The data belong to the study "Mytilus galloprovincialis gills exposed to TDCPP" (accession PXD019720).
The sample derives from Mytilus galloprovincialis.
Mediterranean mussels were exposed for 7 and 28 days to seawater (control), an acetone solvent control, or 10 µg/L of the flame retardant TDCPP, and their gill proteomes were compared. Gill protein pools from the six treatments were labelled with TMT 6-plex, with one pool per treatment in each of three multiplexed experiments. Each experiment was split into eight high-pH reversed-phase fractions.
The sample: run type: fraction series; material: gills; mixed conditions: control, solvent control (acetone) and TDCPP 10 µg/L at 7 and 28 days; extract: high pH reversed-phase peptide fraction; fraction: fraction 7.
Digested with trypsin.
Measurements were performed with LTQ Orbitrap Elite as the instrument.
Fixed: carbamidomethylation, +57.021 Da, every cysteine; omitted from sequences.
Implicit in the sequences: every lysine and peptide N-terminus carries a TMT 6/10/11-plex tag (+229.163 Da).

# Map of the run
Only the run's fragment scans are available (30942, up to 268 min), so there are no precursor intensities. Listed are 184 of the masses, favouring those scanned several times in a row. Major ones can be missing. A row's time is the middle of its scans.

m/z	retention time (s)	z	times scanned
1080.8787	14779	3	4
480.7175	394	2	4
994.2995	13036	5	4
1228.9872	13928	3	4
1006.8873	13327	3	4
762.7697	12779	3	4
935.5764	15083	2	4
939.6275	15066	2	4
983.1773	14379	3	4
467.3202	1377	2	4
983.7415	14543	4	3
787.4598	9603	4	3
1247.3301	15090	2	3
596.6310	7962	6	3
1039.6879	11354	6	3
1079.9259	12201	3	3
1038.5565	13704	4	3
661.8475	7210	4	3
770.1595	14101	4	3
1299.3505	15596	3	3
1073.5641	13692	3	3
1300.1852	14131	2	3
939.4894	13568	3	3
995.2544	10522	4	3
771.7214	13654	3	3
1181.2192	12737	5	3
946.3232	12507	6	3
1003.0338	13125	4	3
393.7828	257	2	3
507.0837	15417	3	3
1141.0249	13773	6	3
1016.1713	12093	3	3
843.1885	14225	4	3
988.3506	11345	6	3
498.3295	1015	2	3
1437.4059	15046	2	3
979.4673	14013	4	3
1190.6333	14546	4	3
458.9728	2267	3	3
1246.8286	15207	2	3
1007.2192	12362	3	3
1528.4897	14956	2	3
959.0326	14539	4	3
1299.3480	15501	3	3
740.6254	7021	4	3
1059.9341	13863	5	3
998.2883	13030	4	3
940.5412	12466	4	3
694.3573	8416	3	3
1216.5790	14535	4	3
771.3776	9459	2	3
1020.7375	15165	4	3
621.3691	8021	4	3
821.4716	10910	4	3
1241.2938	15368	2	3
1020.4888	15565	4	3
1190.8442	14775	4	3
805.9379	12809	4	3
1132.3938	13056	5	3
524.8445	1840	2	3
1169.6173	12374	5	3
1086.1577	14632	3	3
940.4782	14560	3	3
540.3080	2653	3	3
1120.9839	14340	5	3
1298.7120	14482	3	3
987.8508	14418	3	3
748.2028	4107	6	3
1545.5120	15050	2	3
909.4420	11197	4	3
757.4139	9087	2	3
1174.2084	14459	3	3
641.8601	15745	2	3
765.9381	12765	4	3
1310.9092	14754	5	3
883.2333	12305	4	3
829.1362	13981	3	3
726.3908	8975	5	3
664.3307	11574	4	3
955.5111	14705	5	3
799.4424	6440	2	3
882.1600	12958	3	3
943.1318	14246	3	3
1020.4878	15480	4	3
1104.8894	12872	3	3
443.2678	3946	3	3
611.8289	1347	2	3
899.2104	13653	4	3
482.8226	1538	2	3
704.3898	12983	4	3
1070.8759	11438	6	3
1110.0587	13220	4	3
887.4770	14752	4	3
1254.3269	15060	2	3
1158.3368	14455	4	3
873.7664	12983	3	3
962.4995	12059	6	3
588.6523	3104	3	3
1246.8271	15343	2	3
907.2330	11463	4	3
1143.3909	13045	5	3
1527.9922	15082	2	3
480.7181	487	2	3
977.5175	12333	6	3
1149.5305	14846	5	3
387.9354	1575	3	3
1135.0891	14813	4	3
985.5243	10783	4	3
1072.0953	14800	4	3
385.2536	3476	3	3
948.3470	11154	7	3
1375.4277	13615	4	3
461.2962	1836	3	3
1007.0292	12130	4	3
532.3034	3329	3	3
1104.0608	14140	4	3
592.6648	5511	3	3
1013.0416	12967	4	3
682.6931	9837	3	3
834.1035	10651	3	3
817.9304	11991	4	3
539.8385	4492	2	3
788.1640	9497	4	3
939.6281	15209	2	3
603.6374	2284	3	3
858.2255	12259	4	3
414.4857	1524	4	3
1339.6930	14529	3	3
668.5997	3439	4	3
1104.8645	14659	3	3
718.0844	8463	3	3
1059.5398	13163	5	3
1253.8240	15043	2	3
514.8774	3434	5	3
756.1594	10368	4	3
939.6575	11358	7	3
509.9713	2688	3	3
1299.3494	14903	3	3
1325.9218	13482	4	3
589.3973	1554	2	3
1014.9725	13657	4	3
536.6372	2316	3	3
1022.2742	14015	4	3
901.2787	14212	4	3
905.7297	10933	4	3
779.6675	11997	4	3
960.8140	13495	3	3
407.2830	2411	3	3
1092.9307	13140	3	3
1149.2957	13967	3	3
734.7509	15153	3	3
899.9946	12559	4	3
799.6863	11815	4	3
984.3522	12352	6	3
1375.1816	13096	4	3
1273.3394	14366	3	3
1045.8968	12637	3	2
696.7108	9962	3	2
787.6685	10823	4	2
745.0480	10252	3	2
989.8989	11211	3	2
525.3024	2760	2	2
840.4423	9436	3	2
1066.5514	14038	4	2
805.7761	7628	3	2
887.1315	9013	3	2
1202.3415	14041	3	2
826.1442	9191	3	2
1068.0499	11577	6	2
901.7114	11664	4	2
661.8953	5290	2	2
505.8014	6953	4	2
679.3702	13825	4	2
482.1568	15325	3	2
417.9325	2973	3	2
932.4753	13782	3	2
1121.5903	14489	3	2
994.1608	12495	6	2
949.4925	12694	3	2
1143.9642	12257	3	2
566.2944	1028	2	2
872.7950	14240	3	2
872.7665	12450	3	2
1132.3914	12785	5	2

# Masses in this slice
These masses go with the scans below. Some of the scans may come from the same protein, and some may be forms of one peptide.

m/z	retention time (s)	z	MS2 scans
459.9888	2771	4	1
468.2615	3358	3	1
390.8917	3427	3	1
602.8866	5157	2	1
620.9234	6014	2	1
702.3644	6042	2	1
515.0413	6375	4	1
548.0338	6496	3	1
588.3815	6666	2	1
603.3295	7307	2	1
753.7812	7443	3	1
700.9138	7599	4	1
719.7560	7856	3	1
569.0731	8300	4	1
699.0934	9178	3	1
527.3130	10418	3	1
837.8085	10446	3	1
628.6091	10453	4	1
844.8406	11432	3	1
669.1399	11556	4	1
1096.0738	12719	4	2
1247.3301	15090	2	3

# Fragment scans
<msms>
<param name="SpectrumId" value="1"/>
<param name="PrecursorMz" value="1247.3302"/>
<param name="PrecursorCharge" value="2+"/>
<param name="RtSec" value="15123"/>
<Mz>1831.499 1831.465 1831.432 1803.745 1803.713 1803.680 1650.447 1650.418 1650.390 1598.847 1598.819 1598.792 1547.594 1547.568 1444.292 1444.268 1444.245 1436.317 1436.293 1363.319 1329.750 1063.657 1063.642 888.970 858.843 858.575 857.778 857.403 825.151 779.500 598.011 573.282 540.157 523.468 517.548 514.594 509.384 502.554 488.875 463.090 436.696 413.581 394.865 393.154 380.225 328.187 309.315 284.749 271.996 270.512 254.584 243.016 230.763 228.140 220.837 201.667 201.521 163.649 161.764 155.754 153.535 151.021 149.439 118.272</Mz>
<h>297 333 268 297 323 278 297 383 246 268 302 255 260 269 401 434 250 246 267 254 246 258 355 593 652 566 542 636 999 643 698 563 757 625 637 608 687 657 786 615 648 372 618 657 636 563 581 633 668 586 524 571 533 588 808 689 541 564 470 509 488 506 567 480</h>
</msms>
Top hit: no reliable match

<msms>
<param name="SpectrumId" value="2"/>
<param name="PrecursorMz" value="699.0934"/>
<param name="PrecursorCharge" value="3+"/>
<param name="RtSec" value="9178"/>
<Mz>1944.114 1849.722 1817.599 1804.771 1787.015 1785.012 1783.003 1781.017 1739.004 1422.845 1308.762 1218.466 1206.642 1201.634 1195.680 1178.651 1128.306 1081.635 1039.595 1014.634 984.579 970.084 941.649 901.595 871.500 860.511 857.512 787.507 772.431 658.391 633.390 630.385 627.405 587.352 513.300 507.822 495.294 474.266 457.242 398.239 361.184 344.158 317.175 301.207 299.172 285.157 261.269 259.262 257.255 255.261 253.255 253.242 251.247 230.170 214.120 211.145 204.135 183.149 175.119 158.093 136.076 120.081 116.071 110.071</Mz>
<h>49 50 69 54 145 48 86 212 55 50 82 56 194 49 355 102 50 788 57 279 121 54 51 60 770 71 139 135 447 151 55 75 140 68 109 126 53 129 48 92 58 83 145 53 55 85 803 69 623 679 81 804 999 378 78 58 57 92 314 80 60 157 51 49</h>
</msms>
Top hit: AKEINPIVNAIIGER 99%
Explained peaks: 158.093 (y_1-NH3+); 175.119 (y_1+); 230.170 (cleaved tag); 285.157 (VNA internal); 299.172 (NAI internal); 301.207 (b_1+); 344.158 (y_3-NH3+); 361.184 (y_3+); 398.239 (IVNA internal); 457.242 (y_4-NH3+); 474.266 (y_4+); 495.294 (PIVNA internal); 507.822 (b_5++); 587.352 (y_5+); 658.391 (y_6+); 772.431 (y_7+); 787.507 (b_3+); 871.500 (y_8+); 984.579 (y_9+); 1014.634 (b_5+); 1081.635 (y_10+); 1178.651 (y_11-NH3+); 1195.680 (y_11+); 1308.762 (y_12+)

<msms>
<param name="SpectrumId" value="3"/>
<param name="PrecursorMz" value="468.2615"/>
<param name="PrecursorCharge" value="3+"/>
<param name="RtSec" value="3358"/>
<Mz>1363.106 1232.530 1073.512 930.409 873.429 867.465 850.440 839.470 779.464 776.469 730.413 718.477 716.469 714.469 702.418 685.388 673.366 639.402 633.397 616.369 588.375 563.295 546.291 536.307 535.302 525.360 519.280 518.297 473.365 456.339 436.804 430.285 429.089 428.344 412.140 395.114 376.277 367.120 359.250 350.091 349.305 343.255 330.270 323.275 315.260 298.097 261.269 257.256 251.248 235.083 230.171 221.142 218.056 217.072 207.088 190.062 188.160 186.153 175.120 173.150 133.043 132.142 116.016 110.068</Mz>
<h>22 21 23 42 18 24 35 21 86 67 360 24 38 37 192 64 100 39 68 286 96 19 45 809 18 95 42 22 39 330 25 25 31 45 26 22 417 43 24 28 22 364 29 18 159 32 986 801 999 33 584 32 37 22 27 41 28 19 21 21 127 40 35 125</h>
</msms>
Top hit: LLCNHCK 99%
Explained peaks: 133.043 (immonium C(cam)); 230.171 (cleaved tag); 315.260 (a_1+); 343.255 (b_1+); 359.250 (y_1-NH3+); 376.277 (y_1+); 412.140 (CNH internal); 428.344 (a_2+); 456.339 (b_2+); 518.297 (y_2-H2O+); 519.280 (y_2-NH3+); 536.307 (y_2+); 588.375 (a_3+); 616.369 (b_3+); 673.366 (y_3+); 702.418 (a_4+); 730.413 (b_4+); 850.440 (b_5-NH3+); 867.465 (b_5+); 930.409 (y_5-NH3+)

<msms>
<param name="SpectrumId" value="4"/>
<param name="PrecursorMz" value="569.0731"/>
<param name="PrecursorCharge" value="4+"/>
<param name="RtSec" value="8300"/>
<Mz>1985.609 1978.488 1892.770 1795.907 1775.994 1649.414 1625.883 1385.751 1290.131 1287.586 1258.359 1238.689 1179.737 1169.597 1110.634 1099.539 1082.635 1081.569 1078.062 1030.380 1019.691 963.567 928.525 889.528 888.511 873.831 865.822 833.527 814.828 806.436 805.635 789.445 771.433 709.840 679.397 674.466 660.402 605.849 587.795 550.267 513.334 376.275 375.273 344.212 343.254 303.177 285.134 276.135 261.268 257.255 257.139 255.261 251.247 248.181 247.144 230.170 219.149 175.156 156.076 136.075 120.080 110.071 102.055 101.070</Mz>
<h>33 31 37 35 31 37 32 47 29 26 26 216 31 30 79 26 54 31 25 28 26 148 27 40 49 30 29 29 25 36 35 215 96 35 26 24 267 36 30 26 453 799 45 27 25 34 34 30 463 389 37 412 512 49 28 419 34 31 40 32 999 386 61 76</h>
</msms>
Top hit: KFDNFQFVEFHK 99%
Explained peaks: 101.070 (immonium Q); 102.055 (immonium E); 110.071 (immonium H); 120.080 (immonium F); 219.149 (FV-CO internal); 230.170 (cleaved tag); 247.144 (FV internal); 257.139 (FH-CO internal); 276.135 (FQ internal); 285.134 (FH internal); 376.275 (y_1+); 513.334 (y_2+); 660.402 (y_3+); 771.433 (y_4-H2O+); 789.445 (y_4+); 888.511 (y_5+); 963.567 (b_4+); 1082.635 (a_5+); 1110.634 (b_5+); 1238.689 (b_6+); 1385.751 (b_7+)

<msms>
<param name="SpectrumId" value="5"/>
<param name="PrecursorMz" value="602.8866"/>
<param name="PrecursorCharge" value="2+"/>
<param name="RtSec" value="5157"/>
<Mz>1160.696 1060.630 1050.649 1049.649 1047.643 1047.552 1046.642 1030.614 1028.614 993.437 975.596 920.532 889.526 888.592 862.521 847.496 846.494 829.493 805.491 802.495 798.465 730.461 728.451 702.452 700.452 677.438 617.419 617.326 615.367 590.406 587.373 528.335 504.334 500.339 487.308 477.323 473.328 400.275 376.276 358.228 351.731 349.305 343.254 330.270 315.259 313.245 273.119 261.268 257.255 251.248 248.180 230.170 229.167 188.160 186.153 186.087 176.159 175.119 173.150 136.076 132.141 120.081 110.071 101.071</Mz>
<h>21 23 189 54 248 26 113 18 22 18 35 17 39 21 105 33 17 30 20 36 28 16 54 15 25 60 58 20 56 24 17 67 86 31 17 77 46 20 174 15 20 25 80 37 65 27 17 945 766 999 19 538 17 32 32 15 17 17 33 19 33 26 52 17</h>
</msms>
Top hit: LGQSITK 90%
Explained peaks: 101.071 (immonium Q); 230.170 (cleaved tag); 315.259 (a_1+); 343.254 (b_1+); 376.276 (y_1+); 400.275 (b_2+); 477.323 (y_2+); 500.339 (a_3+); 528.335 (b_3+); 587.373 (a_4+); 590.406 (y_3+); 615.367 (b_4+); 677.438 (y_4+); 700.452 (a_5+); 728.451 (b_5+); 805.491 (y_5+); 829.493 (b_6+); 862.521 (y_6+)

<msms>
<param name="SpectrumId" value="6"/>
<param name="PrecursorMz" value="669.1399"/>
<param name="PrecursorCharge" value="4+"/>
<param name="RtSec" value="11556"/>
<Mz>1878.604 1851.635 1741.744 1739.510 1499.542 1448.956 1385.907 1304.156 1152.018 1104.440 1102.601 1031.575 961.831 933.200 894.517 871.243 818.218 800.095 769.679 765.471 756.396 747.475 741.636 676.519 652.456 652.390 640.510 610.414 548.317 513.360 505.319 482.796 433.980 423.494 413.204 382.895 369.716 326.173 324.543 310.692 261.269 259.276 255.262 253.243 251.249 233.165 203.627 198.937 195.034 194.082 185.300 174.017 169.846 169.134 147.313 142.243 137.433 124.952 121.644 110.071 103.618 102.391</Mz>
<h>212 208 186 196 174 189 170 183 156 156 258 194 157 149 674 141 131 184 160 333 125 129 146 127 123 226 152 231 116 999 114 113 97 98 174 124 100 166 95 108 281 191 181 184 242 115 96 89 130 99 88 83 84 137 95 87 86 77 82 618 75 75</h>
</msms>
Top hit: LLGPHISISPVEVAHELFEK 90%
Explained peaks: 110.071 (immonium H); 326.173 (PVE internal); 413.204 (SPVE internal); 505.319 (y_2+); 513.360 (b_3+); 548.317 (PHISI internal); 610.414 (b_4+); 652.390 (y_3+); 747.475 (b_5+); 765.471 (y_4+); 894.517 (y_5+); 1031.575 (y_6+)

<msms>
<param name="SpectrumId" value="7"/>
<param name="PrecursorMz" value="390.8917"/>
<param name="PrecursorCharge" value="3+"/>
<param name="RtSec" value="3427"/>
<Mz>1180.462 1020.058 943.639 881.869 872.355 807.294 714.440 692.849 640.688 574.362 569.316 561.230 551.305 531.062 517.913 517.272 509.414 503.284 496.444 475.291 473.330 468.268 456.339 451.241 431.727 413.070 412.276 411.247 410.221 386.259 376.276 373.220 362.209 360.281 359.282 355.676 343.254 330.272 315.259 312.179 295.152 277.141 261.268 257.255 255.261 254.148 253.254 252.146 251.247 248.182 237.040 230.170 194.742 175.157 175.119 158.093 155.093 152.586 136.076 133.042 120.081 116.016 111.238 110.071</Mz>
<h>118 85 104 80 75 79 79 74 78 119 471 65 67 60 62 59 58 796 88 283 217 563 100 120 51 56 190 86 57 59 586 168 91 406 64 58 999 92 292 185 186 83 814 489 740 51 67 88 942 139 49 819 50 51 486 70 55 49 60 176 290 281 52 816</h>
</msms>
Top hit: LCVTGVHR 99%
Explained peaks: 110.071 (immonium H); 133.042 (immonium C(cam)); 158.093 (y_1-NH3+); 175.119 (y_1+); 230.170 (cleaved tag); 295.152 (y_2-NH3+); 312.179 (y_2+); 315.259 (a_1+); 343.254 (b_1+); 411.247 (y_3+); 451.241 (y_4-NH3+); 468.268 (y_4+); 475.291 (a_2+); 503.284 (b_2+); 551.305 (y_5-H2O+); 569.316 (y_5+); 574.362 (a_3+)

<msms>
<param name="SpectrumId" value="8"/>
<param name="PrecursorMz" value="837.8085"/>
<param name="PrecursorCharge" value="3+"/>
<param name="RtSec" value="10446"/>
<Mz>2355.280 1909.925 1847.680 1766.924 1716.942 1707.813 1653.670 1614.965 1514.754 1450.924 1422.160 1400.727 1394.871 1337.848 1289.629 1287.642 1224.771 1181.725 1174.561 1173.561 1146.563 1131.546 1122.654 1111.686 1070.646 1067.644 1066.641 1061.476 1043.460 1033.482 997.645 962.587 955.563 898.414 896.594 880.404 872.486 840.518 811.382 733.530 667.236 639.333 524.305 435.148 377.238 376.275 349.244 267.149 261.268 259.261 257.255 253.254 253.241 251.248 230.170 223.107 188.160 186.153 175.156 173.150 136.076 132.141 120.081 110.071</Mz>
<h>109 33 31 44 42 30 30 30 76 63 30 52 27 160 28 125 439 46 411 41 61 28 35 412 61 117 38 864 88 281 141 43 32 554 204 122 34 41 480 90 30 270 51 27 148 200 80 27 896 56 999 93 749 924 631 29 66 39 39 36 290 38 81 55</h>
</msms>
Top hit: FFDGDSYIILNTYKK 99%
Explained peaks: 120.081 (immonium F); 136.076 (immonium Y); 230.170 (cleaved tag); 349.244 (a_1+); 376.275 (y_1+); 377.238 (b_1+); 435.148 (FDGD internal); 524.305 (b_2+); 639.333 (b_3+); 733.530 (y_2+); 811.382 (b_5+); 880.404 (b_6-H2O+); 896.594 (y_3+); 898.414 (b_6+); 997.645 (y_4+); 1033.482 (a_7+); 1043.460 (b_7-H2O+); 1061.476 (b_7+); 1111.686 (y_5+); 1146.563 (a_8+); 1174.561 (b_8+); 1224.771 (y_6+); 1287.642 (b_9+); 1337.848 (y_7+); 1400.727 (b_10+); 1450.924 (y_8+)

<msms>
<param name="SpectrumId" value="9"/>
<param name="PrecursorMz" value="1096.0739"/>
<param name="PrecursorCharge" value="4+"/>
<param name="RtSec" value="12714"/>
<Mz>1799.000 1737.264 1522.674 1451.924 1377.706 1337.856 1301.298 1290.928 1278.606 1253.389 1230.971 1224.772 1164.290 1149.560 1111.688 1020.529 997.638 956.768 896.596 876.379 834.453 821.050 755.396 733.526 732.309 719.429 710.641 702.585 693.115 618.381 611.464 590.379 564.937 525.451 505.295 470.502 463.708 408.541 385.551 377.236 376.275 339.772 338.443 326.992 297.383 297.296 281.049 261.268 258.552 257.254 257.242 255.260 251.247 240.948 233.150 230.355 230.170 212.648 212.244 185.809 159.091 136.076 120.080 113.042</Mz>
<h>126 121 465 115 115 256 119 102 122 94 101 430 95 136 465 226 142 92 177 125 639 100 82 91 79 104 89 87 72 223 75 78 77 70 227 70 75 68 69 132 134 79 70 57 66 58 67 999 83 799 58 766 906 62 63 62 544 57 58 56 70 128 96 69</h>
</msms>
Against scan 8, the neutral mass is about 1869.86 Da heavier. Shared peaks include scan 8's b_1+, y_1+, y_2+, y_3+, y_4+, y_5+, y_6+ and y_7+.
Top hit: FQITDWEEEDYGKFFDGDSYIILNTYKK 99%
Explained peaks: 120.080 (immonium F); 136.076 (immonium Y); 159.091 (immonium W); 230.170 (cleaved tag); 376.275 (y_1+); 377.236 (b_1+); 505.295 (b_2+); 590.379 (a_3+); 618.381 (b_3+); 719.429 (b_4+); 733.526 (y_2+); 834.453 (b_5+); 896.596 (y_3+); 997.638 (y_4+); 1020.529 (b_6+); 1111.688 (y_5+); 1149.560 (b_7+); 1224.772 (y_6+); 1278.606 (b_8+); 1337.856 (y_7+); 1522.674 (b_10+); 1799.000 (y_11-NH3+)

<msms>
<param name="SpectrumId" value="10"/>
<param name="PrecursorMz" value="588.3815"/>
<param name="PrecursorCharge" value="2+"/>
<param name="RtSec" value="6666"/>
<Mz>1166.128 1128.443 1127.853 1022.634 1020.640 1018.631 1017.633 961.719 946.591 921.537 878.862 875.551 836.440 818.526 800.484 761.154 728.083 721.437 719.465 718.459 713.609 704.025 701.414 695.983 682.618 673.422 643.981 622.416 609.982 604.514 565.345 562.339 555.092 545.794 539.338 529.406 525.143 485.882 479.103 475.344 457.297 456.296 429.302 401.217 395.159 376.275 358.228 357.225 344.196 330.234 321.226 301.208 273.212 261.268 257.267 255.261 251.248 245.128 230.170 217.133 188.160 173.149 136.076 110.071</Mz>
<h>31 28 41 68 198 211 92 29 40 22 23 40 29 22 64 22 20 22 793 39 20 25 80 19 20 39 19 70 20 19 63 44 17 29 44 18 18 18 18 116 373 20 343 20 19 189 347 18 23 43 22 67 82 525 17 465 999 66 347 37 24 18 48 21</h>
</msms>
Top hit: AGVPFVK 99%
Explained peaks: 230.170 (cleaved tag); 273.212 (a_1+); 301.208 (b_1+); 330.234 (a_2+); 344.196 (VPF internal); 358.228 (b_2+); 376.275 (y_1+); 401.217 (GVPF internal); 429.302 (a_3+); 457.297 (b_3+); 475.344 (y_2+); 622.416 (y_3+); 673.422 (a_5+); 701.414 (b_5+); 719.465 (y_4+); 800.484 (b_6+); 818.526 (y_5+); 875.551 (y_6+)

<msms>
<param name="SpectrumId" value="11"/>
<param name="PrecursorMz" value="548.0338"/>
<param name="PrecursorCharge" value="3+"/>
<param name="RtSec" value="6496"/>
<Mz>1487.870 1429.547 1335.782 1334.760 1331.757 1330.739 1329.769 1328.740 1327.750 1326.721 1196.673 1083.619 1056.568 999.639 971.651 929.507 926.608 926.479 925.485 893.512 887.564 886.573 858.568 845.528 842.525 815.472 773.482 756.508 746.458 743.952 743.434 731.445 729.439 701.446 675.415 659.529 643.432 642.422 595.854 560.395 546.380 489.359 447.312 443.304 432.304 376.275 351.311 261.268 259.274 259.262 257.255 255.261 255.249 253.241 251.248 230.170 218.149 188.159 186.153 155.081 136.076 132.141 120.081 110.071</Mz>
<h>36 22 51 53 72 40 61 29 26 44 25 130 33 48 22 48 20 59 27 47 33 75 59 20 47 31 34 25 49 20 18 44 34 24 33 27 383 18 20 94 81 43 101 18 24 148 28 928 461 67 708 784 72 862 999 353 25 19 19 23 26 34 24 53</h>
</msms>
Top hit: EKGIIPGIK 90%
Explained peaks: 230.170 (cleaved tag); 376.275 (y_1+); 489.359 (y_2+); 546.380 (y_3+); 643.432 (y_4+); 756.508 (y_5+); 773.482 (b_3+); 886.573 (b_4+); 926.608 (y_7+)

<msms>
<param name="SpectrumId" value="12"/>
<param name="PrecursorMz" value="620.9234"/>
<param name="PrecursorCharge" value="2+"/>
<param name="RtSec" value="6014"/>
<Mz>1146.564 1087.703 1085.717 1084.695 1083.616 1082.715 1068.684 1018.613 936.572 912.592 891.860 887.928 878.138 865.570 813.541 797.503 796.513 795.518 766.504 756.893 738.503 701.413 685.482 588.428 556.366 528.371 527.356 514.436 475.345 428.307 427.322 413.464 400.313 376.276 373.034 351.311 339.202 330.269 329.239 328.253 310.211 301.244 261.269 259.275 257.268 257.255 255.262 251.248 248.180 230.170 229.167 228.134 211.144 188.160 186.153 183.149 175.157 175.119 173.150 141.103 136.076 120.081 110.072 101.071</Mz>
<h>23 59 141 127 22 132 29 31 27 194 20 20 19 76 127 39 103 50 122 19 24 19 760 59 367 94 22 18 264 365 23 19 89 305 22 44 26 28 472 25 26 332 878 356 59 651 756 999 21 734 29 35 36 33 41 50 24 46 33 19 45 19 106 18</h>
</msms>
Top hit: VVQPIVK 90%
Explained peaks: 101.071 (immonium Q); 230.170 (cleaved tag); 301.244 (a_1+); 310.211 (PIV internal); 329.239 (b_1+); 339.202 (QPI internal); 376.276 (y_1+); 400.313 (a_2+); 428.307 (b_2+); 475.345 (y_2+); 528.371 (a_3+); 556.366 (b_3+); 588.428 (y_3+); 685.482 (y_4+); 766.504 (b_5+); 796.513 (y_5-NH3+); 813.541 (y_5+); 865.570 (b_6+)

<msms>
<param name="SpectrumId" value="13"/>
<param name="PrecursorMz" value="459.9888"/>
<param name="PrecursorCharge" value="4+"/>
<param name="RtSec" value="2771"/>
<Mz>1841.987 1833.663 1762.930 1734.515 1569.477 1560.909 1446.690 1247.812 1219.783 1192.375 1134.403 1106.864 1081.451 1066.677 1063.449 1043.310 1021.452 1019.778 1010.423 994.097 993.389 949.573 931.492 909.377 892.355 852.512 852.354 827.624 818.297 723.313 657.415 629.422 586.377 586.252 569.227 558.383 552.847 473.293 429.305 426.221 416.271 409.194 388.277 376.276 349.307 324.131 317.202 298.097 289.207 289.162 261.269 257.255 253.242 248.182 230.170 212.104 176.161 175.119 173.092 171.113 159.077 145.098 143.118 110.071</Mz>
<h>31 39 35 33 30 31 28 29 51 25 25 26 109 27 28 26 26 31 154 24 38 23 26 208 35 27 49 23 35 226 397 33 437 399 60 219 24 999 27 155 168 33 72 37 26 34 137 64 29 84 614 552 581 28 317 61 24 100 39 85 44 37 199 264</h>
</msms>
Top hit: SVGIAVATGEHCHNR 99%
Explained peaks: 110.071 (immonium H); 143.118 (GI-CO internal); 145.098 (AT-CO internal); 159.077 (TG internal); 171.113 (GI internal); 173.092 (AT internal); 175.119 (y_1+); 230.170 (cleaved tag); 289.162 (y_2+); 289.207 (a_1+); 298.097 (HC internal); 317.202 (b_1+); 324.131 (GEH internal); 388.277 (a_2+); 409.194 (y_3-NH3+); 416.271 (b_2+); 426.221 (y_3+); 473.293 (b_3+); 558.383 (a_4+); 569.227 (y_4-NH3+); 586.252 (y_4+); 586.377 (b_4+); 629.422 (a_5+); 657.415 (b_5+); 723.313 (y_5+); 852.354 (y_6+); 892.355 (y_7-NH3+); 909.377 (y_7+); 993.389 (y_8-NH3+); 1010.423 (y_8+); 1063.449 (y_9-H2O+); 1081.451 (y_9+)

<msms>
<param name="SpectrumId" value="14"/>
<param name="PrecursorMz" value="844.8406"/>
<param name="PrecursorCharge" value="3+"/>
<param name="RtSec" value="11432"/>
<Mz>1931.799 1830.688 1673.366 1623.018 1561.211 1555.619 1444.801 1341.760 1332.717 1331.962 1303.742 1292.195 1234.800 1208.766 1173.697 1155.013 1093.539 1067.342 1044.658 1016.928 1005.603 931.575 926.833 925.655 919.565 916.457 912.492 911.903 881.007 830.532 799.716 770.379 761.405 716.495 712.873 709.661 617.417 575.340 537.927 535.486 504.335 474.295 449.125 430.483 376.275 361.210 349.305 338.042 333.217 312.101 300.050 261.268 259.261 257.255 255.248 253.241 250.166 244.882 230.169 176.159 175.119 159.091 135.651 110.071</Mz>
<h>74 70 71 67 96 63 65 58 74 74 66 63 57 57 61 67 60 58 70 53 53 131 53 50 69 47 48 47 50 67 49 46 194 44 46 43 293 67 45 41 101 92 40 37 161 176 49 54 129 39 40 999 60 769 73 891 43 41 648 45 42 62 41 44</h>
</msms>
Top hit: MLTGELKQELTNVLQK 99%
Explained peaks: 230.169 (cleaved tag); 333.217 (a_1+); 361.210 (b_1+); 376.275 (y_1+); 474.295 (b_2+); 504.335 (y_2+); 575.340 (b_3+); 617.417 (y_3+); 761.405 (b_5+); 830.532 (y_5+); 931.575 (y_6+); 1044.658 (y_7+); 1173.697 (y_8+)

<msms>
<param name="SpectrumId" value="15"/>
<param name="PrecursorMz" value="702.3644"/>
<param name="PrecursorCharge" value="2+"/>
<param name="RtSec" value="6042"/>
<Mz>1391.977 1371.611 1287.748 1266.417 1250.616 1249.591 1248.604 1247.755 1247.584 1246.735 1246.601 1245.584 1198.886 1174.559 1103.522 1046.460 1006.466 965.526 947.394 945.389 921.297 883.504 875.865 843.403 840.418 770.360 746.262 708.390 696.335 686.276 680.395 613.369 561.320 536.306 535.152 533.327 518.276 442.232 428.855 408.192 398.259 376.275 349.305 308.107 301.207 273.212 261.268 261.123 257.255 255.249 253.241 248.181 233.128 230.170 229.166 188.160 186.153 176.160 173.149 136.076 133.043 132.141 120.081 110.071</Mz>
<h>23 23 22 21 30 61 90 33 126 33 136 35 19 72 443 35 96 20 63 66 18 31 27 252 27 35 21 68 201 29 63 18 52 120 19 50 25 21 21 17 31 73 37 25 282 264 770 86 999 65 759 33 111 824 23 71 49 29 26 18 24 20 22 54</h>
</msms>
Top hit: APYFCCK 99%
Explained peaks: 120.081 (immonium F); 133.043 (immonium C(cam)); 136.076 (immonium Y); 230.170 (cleaved tag); 273.212 (a_1+); 301.207 (b_1+); 376.275 (y_1+); 398.259 (b_2+); 408.192 (PYF internal); 533.327 (a_3+); 536.306 (y_2+); 561.320 (b_3+); 680.395 (a_4+); 696.335 (y_3+); 708.390 (b_4+); 843.403 (y_4+); 1006.466 (y_5+); 1103.522 (y_6+)

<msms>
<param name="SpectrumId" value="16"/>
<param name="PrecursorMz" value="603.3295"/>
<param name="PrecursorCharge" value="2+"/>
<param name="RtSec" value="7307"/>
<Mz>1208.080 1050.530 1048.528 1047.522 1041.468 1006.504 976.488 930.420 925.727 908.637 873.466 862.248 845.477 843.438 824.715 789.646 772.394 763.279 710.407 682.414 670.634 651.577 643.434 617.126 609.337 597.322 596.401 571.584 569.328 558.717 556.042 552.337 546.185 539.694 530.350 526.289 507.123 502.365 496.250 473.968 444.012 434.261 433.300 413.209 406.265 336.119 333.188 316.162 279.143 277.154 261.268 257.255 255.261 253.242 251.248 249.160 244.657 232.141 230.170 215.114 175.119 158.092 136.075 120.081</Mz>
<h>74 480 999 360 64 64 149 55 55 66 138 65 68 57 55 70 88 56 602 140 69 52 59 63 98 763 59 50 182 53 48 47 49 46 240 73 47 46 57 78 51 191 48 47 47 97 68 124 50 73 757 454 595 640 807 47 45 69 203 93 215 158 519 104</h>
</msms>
Top hit: GFYLYTGR 99%
Explained peaks: 120.081 (immonium F); 136.075 (immonium Y); 158.092 (y_1-NH3+); 175.119 (y_1+); 215.114 (y_2-NH3+); 230.170 (cleaved tag); 232.141 (y_2+); 316.162 (y_3-NH3+); 333.188 (y_3+); 406.265 (a_2+); 434.261 (b_2+); 496.250 (y_4+); 569.328 (a_3+); 597.322 (b_3+); 609.337 (y_5+); 682.414 (a_4+); 710.407 (b_4+); 772.394 (y_6+); 845.477 (a_5+); 873.466 (b_5+)

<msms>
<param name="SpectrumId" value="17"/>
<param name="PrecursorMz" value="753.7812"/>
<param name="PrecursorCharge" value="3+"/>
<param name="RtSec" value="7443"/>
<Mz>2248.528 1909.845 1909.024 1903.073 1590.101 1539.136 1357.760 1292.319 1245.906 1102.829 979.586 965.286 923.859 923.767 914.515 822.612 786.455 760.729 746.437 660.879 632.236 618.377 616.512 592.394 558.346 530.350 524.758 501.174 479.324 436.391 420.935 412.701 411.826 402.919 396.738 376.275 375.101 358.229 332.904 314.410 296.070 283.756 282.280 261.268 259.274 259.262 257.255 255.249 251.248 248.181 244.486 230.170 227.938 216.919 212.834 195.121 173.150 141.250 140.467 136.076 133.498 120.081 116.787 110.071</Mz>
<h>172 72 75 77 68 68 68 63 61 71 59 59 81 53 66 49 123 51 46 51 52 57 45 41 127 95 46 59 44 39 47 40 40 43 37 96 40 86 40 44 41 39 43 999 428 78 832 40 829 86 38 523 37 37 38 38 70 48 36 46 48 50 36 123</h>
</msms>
Top hit: QSLIDQLKEQNQK 90%
Explained peaks: 230.170 (cleaved tag); 358.229 (b_1+); 376.275 (y_1+); 530.350 (a_3+); 558.346 (b_3+); 618.377 (y_3+); 746.437 (y_4+); 786.455 (b_5+); 914.515 (b_6+)

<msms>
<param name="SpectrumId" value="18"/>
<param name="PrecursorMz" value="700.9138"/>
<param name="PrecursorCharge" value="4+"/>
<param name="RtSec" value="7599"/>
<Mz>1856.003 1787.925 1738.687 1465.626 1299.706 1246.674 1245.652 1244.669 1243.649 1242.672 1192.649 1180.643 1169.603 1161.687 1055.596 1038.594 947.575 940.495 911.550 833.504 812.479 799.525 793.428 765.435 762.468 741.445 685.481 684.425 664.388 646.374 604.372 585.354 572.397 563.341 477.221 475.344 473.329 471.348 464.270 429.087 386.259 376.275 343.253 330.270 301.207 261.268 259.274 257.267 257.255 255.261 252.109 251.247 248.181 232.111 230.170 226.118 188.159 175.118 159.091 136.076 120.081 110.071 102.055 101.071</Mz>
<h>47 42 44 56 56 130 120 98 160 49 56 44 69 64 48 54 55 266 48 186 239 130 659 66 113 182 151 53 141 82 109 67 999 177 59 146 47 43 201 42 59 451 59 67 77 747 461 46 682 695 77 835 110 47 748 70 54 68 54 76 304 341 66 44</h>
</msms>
Top hit: AYVTEFQTLKPQHNLPVK 99%
Explained peaks: 101.071 (immonium Q); 102.055 (immonium E); 110.071 (immonium H); 120.081 (immonium F); 136.076 (immonium Y); 230.170 (cleaved tag); 301.207 (b_1+); 376.275 (y_1+); 464.270 (b_2+); 475.344 (y_2+); 477.221 (PQHN internal); 563.341 (b_3+); 572.397 (y_3+); 646.374 (b_4-H2O+); 664.388 (b_4+); 685.481 (y_4+); 765.435 (a_5+); 793.428 (b_5+); 799.525 (y_5+); 940.495 (b_6+); 1161.687 (y_8+); 1169.603 (b_8+)

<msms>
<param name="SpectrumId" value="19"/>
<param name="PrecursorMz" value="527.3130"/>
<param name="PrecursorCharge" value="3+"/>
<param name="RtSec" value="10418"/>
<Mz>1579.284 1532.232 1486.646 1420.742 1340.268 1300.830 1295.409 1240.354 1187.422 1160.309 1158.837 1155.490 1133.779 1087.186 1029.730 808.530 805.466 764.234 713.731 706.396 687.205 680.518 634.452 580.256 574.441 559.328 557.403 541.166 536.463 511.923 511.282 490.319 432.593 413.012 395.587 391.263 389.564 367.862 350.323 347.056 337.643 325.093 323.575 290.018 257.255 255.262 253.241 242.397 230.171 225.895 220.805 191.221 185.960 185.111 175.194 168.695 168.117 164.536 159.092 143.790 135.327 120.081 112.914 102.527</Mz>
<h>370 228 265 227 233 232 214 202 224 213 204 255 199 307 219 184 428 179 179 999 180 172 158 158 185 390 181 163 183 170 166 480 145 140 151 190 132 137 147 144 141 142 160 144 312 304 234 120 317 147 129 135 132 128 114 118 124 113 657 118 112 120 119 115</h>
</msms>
Top hit: SELFVWVGGK 90%
Explained peaks: 120.081 (immonium F); 159.092 (immonium W); 230.171 (cleaved tag); 490.319 (y_3+); 559.328 (b_3+); 706.396 (b_4+); 805.466 (b_5+)

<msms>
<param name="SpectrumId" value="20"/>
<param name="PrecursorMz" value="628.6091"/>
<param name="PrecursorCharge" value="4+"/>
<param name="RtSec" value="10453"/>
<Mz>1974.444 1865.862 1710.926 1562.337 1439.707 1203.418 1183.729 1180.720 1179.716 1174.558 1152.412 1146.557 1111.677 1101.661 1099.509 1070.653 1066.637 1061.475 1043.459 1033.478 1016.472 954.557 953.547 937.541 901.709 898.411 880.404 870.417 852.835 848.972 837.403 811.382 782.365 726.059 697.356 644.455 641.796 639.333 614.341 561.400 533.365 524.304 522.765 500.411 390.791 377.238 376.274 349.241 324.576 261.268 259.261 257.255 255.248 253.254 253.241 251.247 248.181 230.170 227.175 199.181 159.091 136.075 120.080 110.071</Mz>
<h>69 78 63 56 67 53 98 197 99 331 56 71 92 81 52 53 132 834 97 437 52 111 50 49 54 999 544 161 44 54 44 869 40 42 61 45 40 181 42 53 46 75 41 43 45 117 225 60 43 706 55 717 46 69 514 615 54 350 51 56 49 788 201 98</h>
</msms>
Same neutral mass as scan 8, at another charge and at about the same time. Shared peaks include that scan's b_2+, b_3+, b_5+, b_6+, b_7+, b_8+, y_1+ and y_5+.
Top hit: FFDGDSYIILNTYKK 99%
Explained peaks: 120.080 (immonium F); 136.075 (immonium Y); 199.181 (II-CO internal); 227.175 (II internal); 230.170 (cleaved tag); 349.241 (a_1+); 376.274 (y_1+); 377.238 (b_1+); 524.304 (b_2+); 639.333 (b_3+); 811.382 (b_5+); 870.417 (a_6+); 880.404 (b_6-H2O+); 898.411 (b_6+); 1033.478 (a_7+); 1043.459 (b_7-H2O+); 1061.475 (b_7+); 1111.677 (y_5+); 1146.557 (a_8+); 1174.558 (b_8+)

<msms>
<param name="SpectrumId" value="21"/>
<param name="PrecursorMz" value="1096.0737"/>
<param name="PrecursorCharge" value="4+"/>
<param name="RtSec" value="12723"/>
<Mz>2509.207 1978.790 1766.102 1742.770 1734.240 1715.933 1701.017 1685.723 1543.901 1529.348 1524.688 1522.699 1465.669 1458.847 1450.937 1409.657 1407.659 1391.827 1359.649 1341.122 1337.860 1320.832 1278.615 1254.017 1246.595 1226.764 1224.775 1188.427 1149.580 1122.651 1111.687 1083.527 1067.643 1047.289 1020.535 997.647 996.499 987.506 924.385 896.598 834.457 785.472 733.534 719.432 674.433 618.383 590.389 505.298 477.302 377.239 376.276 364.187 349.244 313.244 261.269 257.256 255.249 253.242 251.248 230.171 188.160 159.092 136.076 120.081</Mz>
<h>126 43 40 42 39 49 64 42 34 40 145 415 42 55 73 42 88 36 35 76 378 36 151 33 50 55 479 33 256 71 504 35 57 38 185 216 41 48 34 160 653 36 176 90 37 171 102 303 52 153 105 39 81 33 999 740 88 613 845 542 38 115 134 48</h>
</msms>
The same precursor as scan 9 and at about the same time. Shared peaks include scan 9's b_10+, y_1+, y_2+, y_3+, y_4+, y_5+, y_6+ and y_7+.
Top hit: FQITDWEEEDYGKFFDGDSYIILNTYKK 99%
Explained peaks: 120.081 (immonium F); 136.076 (immonium Y); 159.092 (immonium W); 230.171 (cleaved tag); 349.244 (a_1+); 364.187 (SYI internal); 376.276 (y_1+); 377.239 (b_1+); 477.302 (a_2+); 505.298 (b_2+); 590.389 (a_3+); 618.383 (b_3+); 719.432 (b_4+); 733.534 (y_2+); 834.457 (b_5+); 896.598 (y_3+); 997.647 (y_4+); 1020.535 (b_6+); 1111.687 (y_5+); 1149.580 (b_7+); 1224.775 (y_6+); 1246.595 (b_16-NH3++); 1278.615 (b_8+); 1320.832 (y_7-NH3+); 1337.860 (y_7+); 1341.122 (b_18++); 1407.659 (b_9+); 1450.937 (y_8+); 1522.699 (b_10+); 1742.770 (b_12+); 2509.207 (b_16+)

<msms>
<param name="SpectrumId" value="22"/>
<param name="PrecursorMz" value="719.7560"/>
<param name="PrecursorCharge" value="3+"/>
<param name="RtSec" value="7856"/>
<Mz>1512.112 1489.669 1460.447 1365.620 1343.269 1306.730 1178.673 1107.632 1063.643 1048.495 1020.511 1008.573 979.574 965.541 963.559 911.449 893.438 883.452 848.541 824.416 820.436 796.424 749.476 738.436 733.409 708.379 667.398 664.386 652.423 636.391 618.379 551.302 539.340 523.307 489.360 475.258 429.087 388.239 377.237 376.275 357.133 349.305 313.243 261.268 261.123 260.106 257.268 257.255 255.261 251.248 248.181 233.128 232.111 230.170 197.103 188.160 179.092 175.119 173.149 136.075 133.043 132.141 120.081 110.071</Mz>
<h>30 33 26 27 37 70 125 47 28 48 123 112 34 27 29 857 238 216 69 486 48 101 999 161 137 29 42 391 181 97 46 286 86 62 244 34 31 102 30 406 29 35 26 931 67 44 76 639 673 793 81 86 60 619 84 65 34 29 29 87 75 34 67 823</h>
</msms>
Top hit: FKLTDDQIAQYK 90%
Explained peaks: 120.081 (immonium F); 136.075 (immonium Y); 230.170 (cleaved tag); 376.275 (y_1+); 377.237 (b_1+); 475.258 (y_10+++); 539.340 (y_2+); 667.398 (y_3+); 738.436 (y_4+); 979.574 (y_6+); 1063.643 (b_5+); 1178.673 (b_6+); 1306.730 (b_7+)
Probably co-isolated: GTYLCSHVCVPYLK (3+, m/z 719.05): 388.239 (b_2+); 489.360 (y_2+); 551.302 (b_3+); 652.423 (y_3+); 664.386 (b_4+); 749.476 (y_4+); 824.416 (b_5+); 848.541 (y_5+); 911.449 (b_6+); 1008.573 (y_6+)

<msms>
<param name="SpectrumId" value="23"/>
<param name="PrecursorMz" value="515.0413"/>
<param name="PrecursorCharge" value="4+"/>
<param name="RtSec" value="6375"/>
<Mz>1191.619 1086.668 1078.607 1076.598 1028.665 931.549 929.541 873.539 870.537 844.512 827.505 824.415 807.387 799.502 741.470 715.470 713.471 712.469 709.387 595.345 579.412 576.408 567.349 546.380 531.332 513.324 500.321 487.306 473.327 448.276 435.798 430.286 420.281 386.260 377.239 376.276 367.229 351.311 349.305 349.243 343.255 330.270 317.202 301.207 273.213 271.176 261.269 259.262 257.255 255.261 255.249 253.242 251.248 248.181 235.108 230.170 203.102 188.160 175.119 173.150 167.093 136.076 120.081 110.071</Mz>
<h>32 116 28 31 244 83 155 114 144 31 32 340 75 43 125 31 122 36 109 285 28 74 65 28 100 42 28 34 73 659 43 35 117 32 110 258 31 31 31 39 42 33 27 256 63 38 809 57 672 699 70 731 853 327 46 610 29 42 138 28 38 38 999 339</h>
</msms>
Top hit: AFFNDFSEHKK 99%
Explained peaks: 110.071 (immonium H); 120.081 (immonium F); 230.170 (cleaved tag); 273.213 (a_1+); 301.207 (b_1+); 376.276 (y_1+); 420.281 (a_2+); 435.798 (y_3++); 448.276 (b_2+); 500.321 (y_4++); 567.349 (a_3+); 595.345 (b_3+); 709.387 (b_4+); 807.387 (b_5-NH3+); 824.415 (b_5+); 1086.668 (y_5+)

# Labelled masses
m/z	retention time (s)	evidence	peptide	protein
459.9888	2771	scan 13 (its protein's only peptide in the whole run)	SVGIAVATGEHCHNR	L-fuconate dehydratase (A0A8B6E389) (rests on one peptide)
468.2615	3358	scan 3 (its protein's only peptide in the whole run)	LLCNHCK	B box-type domain-containing protein (A0A8B6EKU0) (rests on one peptide)
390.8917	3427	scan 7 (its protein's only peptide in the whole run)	LCVTGVHR	B box-type domain-containing protein (A0A8B6DZG7) (rests on one peptide)
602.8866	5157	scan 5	LGQSITK	Deleted in lung and esophageal cancer protein 1 (A0A8B6CZ47)
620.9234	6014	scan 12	VVQPIVK	Uncharacterized protein (A0A8B6BQS4)
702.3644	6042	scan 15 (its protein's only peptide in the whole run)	APYFCCK	Tetraspanin (A0A8B6F9W7) (rests on one peptide)
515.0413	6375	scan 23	AFFNDFSEHKK	Sulfhydryl light chain (A0A8B6H183)
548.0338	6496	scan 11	EKGIIPGIK	fructose-bisphosphate aldolase (G5D8W3)
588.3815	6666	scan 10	AGVPFVK	fructose-bisphosphate aldolase (G5D8W3)
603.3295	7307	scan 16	GFYLYTGR	Tryptophan--tRNA ligase, cytoplasmic (A0A8B6CDT5)
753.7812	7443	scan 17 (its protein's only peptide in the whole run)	QSLIDQLKEQNQK	Kinesin-like protein (A0A8B6GL53) (rests on one peptide)
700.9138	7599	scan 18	AYVTEFQTLKPQHNLPVK	Deleted in lung and esophageal cancer protein 1 (A0A8B6CZ47)
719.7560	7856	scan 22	FKLTDDQIAQYK	Sulfhydryl light chain (A0A8B6H183)
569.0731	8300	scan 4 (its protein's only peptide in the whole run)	KFDNFQFVEFHK	Copine C-terminal domain-containing protein (A0A8B6BPR3) (rests on one peptide)
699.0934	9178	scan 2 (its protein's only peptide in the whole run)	AKEINPIVNAIIGER	Fatty acid amide hydrolase 2 (A0A8B6C851) (rests on one peptide)
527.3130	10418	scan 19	SELFVWVGGK	Actin-modulator (A0A8B6HGI4)
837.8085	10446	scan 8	FFDGDSYIILNTYKK	Actin-modulator (A0A8B6HGI4)
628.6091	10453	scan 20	FFDGDSYIILNTYKK	Actin-modulator (A0A8B6HGI4)
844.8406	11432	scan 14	MLTGELKQELTNVLQK	Tryptophan--tRNA ligase, cytoplasmic (A0A8B6CDT5)
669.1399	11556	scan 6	LLGPHISISPVEVAHELFEK	Sulfhydryl light chain (A0A8B6H183)
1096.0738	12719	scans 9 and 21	FQITDWEEEDYGKFFDGDSYIILNTYKK	Actin-modulator (A0A8B6HGI4)
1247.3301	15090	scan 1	unassigned	-

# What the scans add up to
- Scans 5 and 18: 2 peptides of Deleted in lung and esophageal cancer protein 1 (MGAL_10B017190, A0A8B6CZ47). These scans cover residues 830-836 and 1521-1538 of its 1718 residues.
- Scans 6, 22 and 23: 3 peptides of Sulfhydryl light chain (MGAL_10B058084, A0A8B6H183). These scans cover residues 27-49 and 139-158 of its 190 residues.
- Scans 8, 9, 19, 20 and 21: 3 peptides of Actin-modulator (MGAL_10B082711, A0A8B6HGI4). These scans cover residues 56-83 and 313-322 of its 367 residues.
- Scans 10 and 11: 2 peptides of fructose-bisphosphate aldolase (G5D8W3). These scans cover residues 31-37 and 41-49 of its 161 residues.
- Scans 14 and 16: 2 peptides of Tryptophan--tRNA ligase, cytoplasmic (MGAL_10B021588, A0A8B6CDT5). These scans cover residues 96-103 and 366-381 of its 411 residues.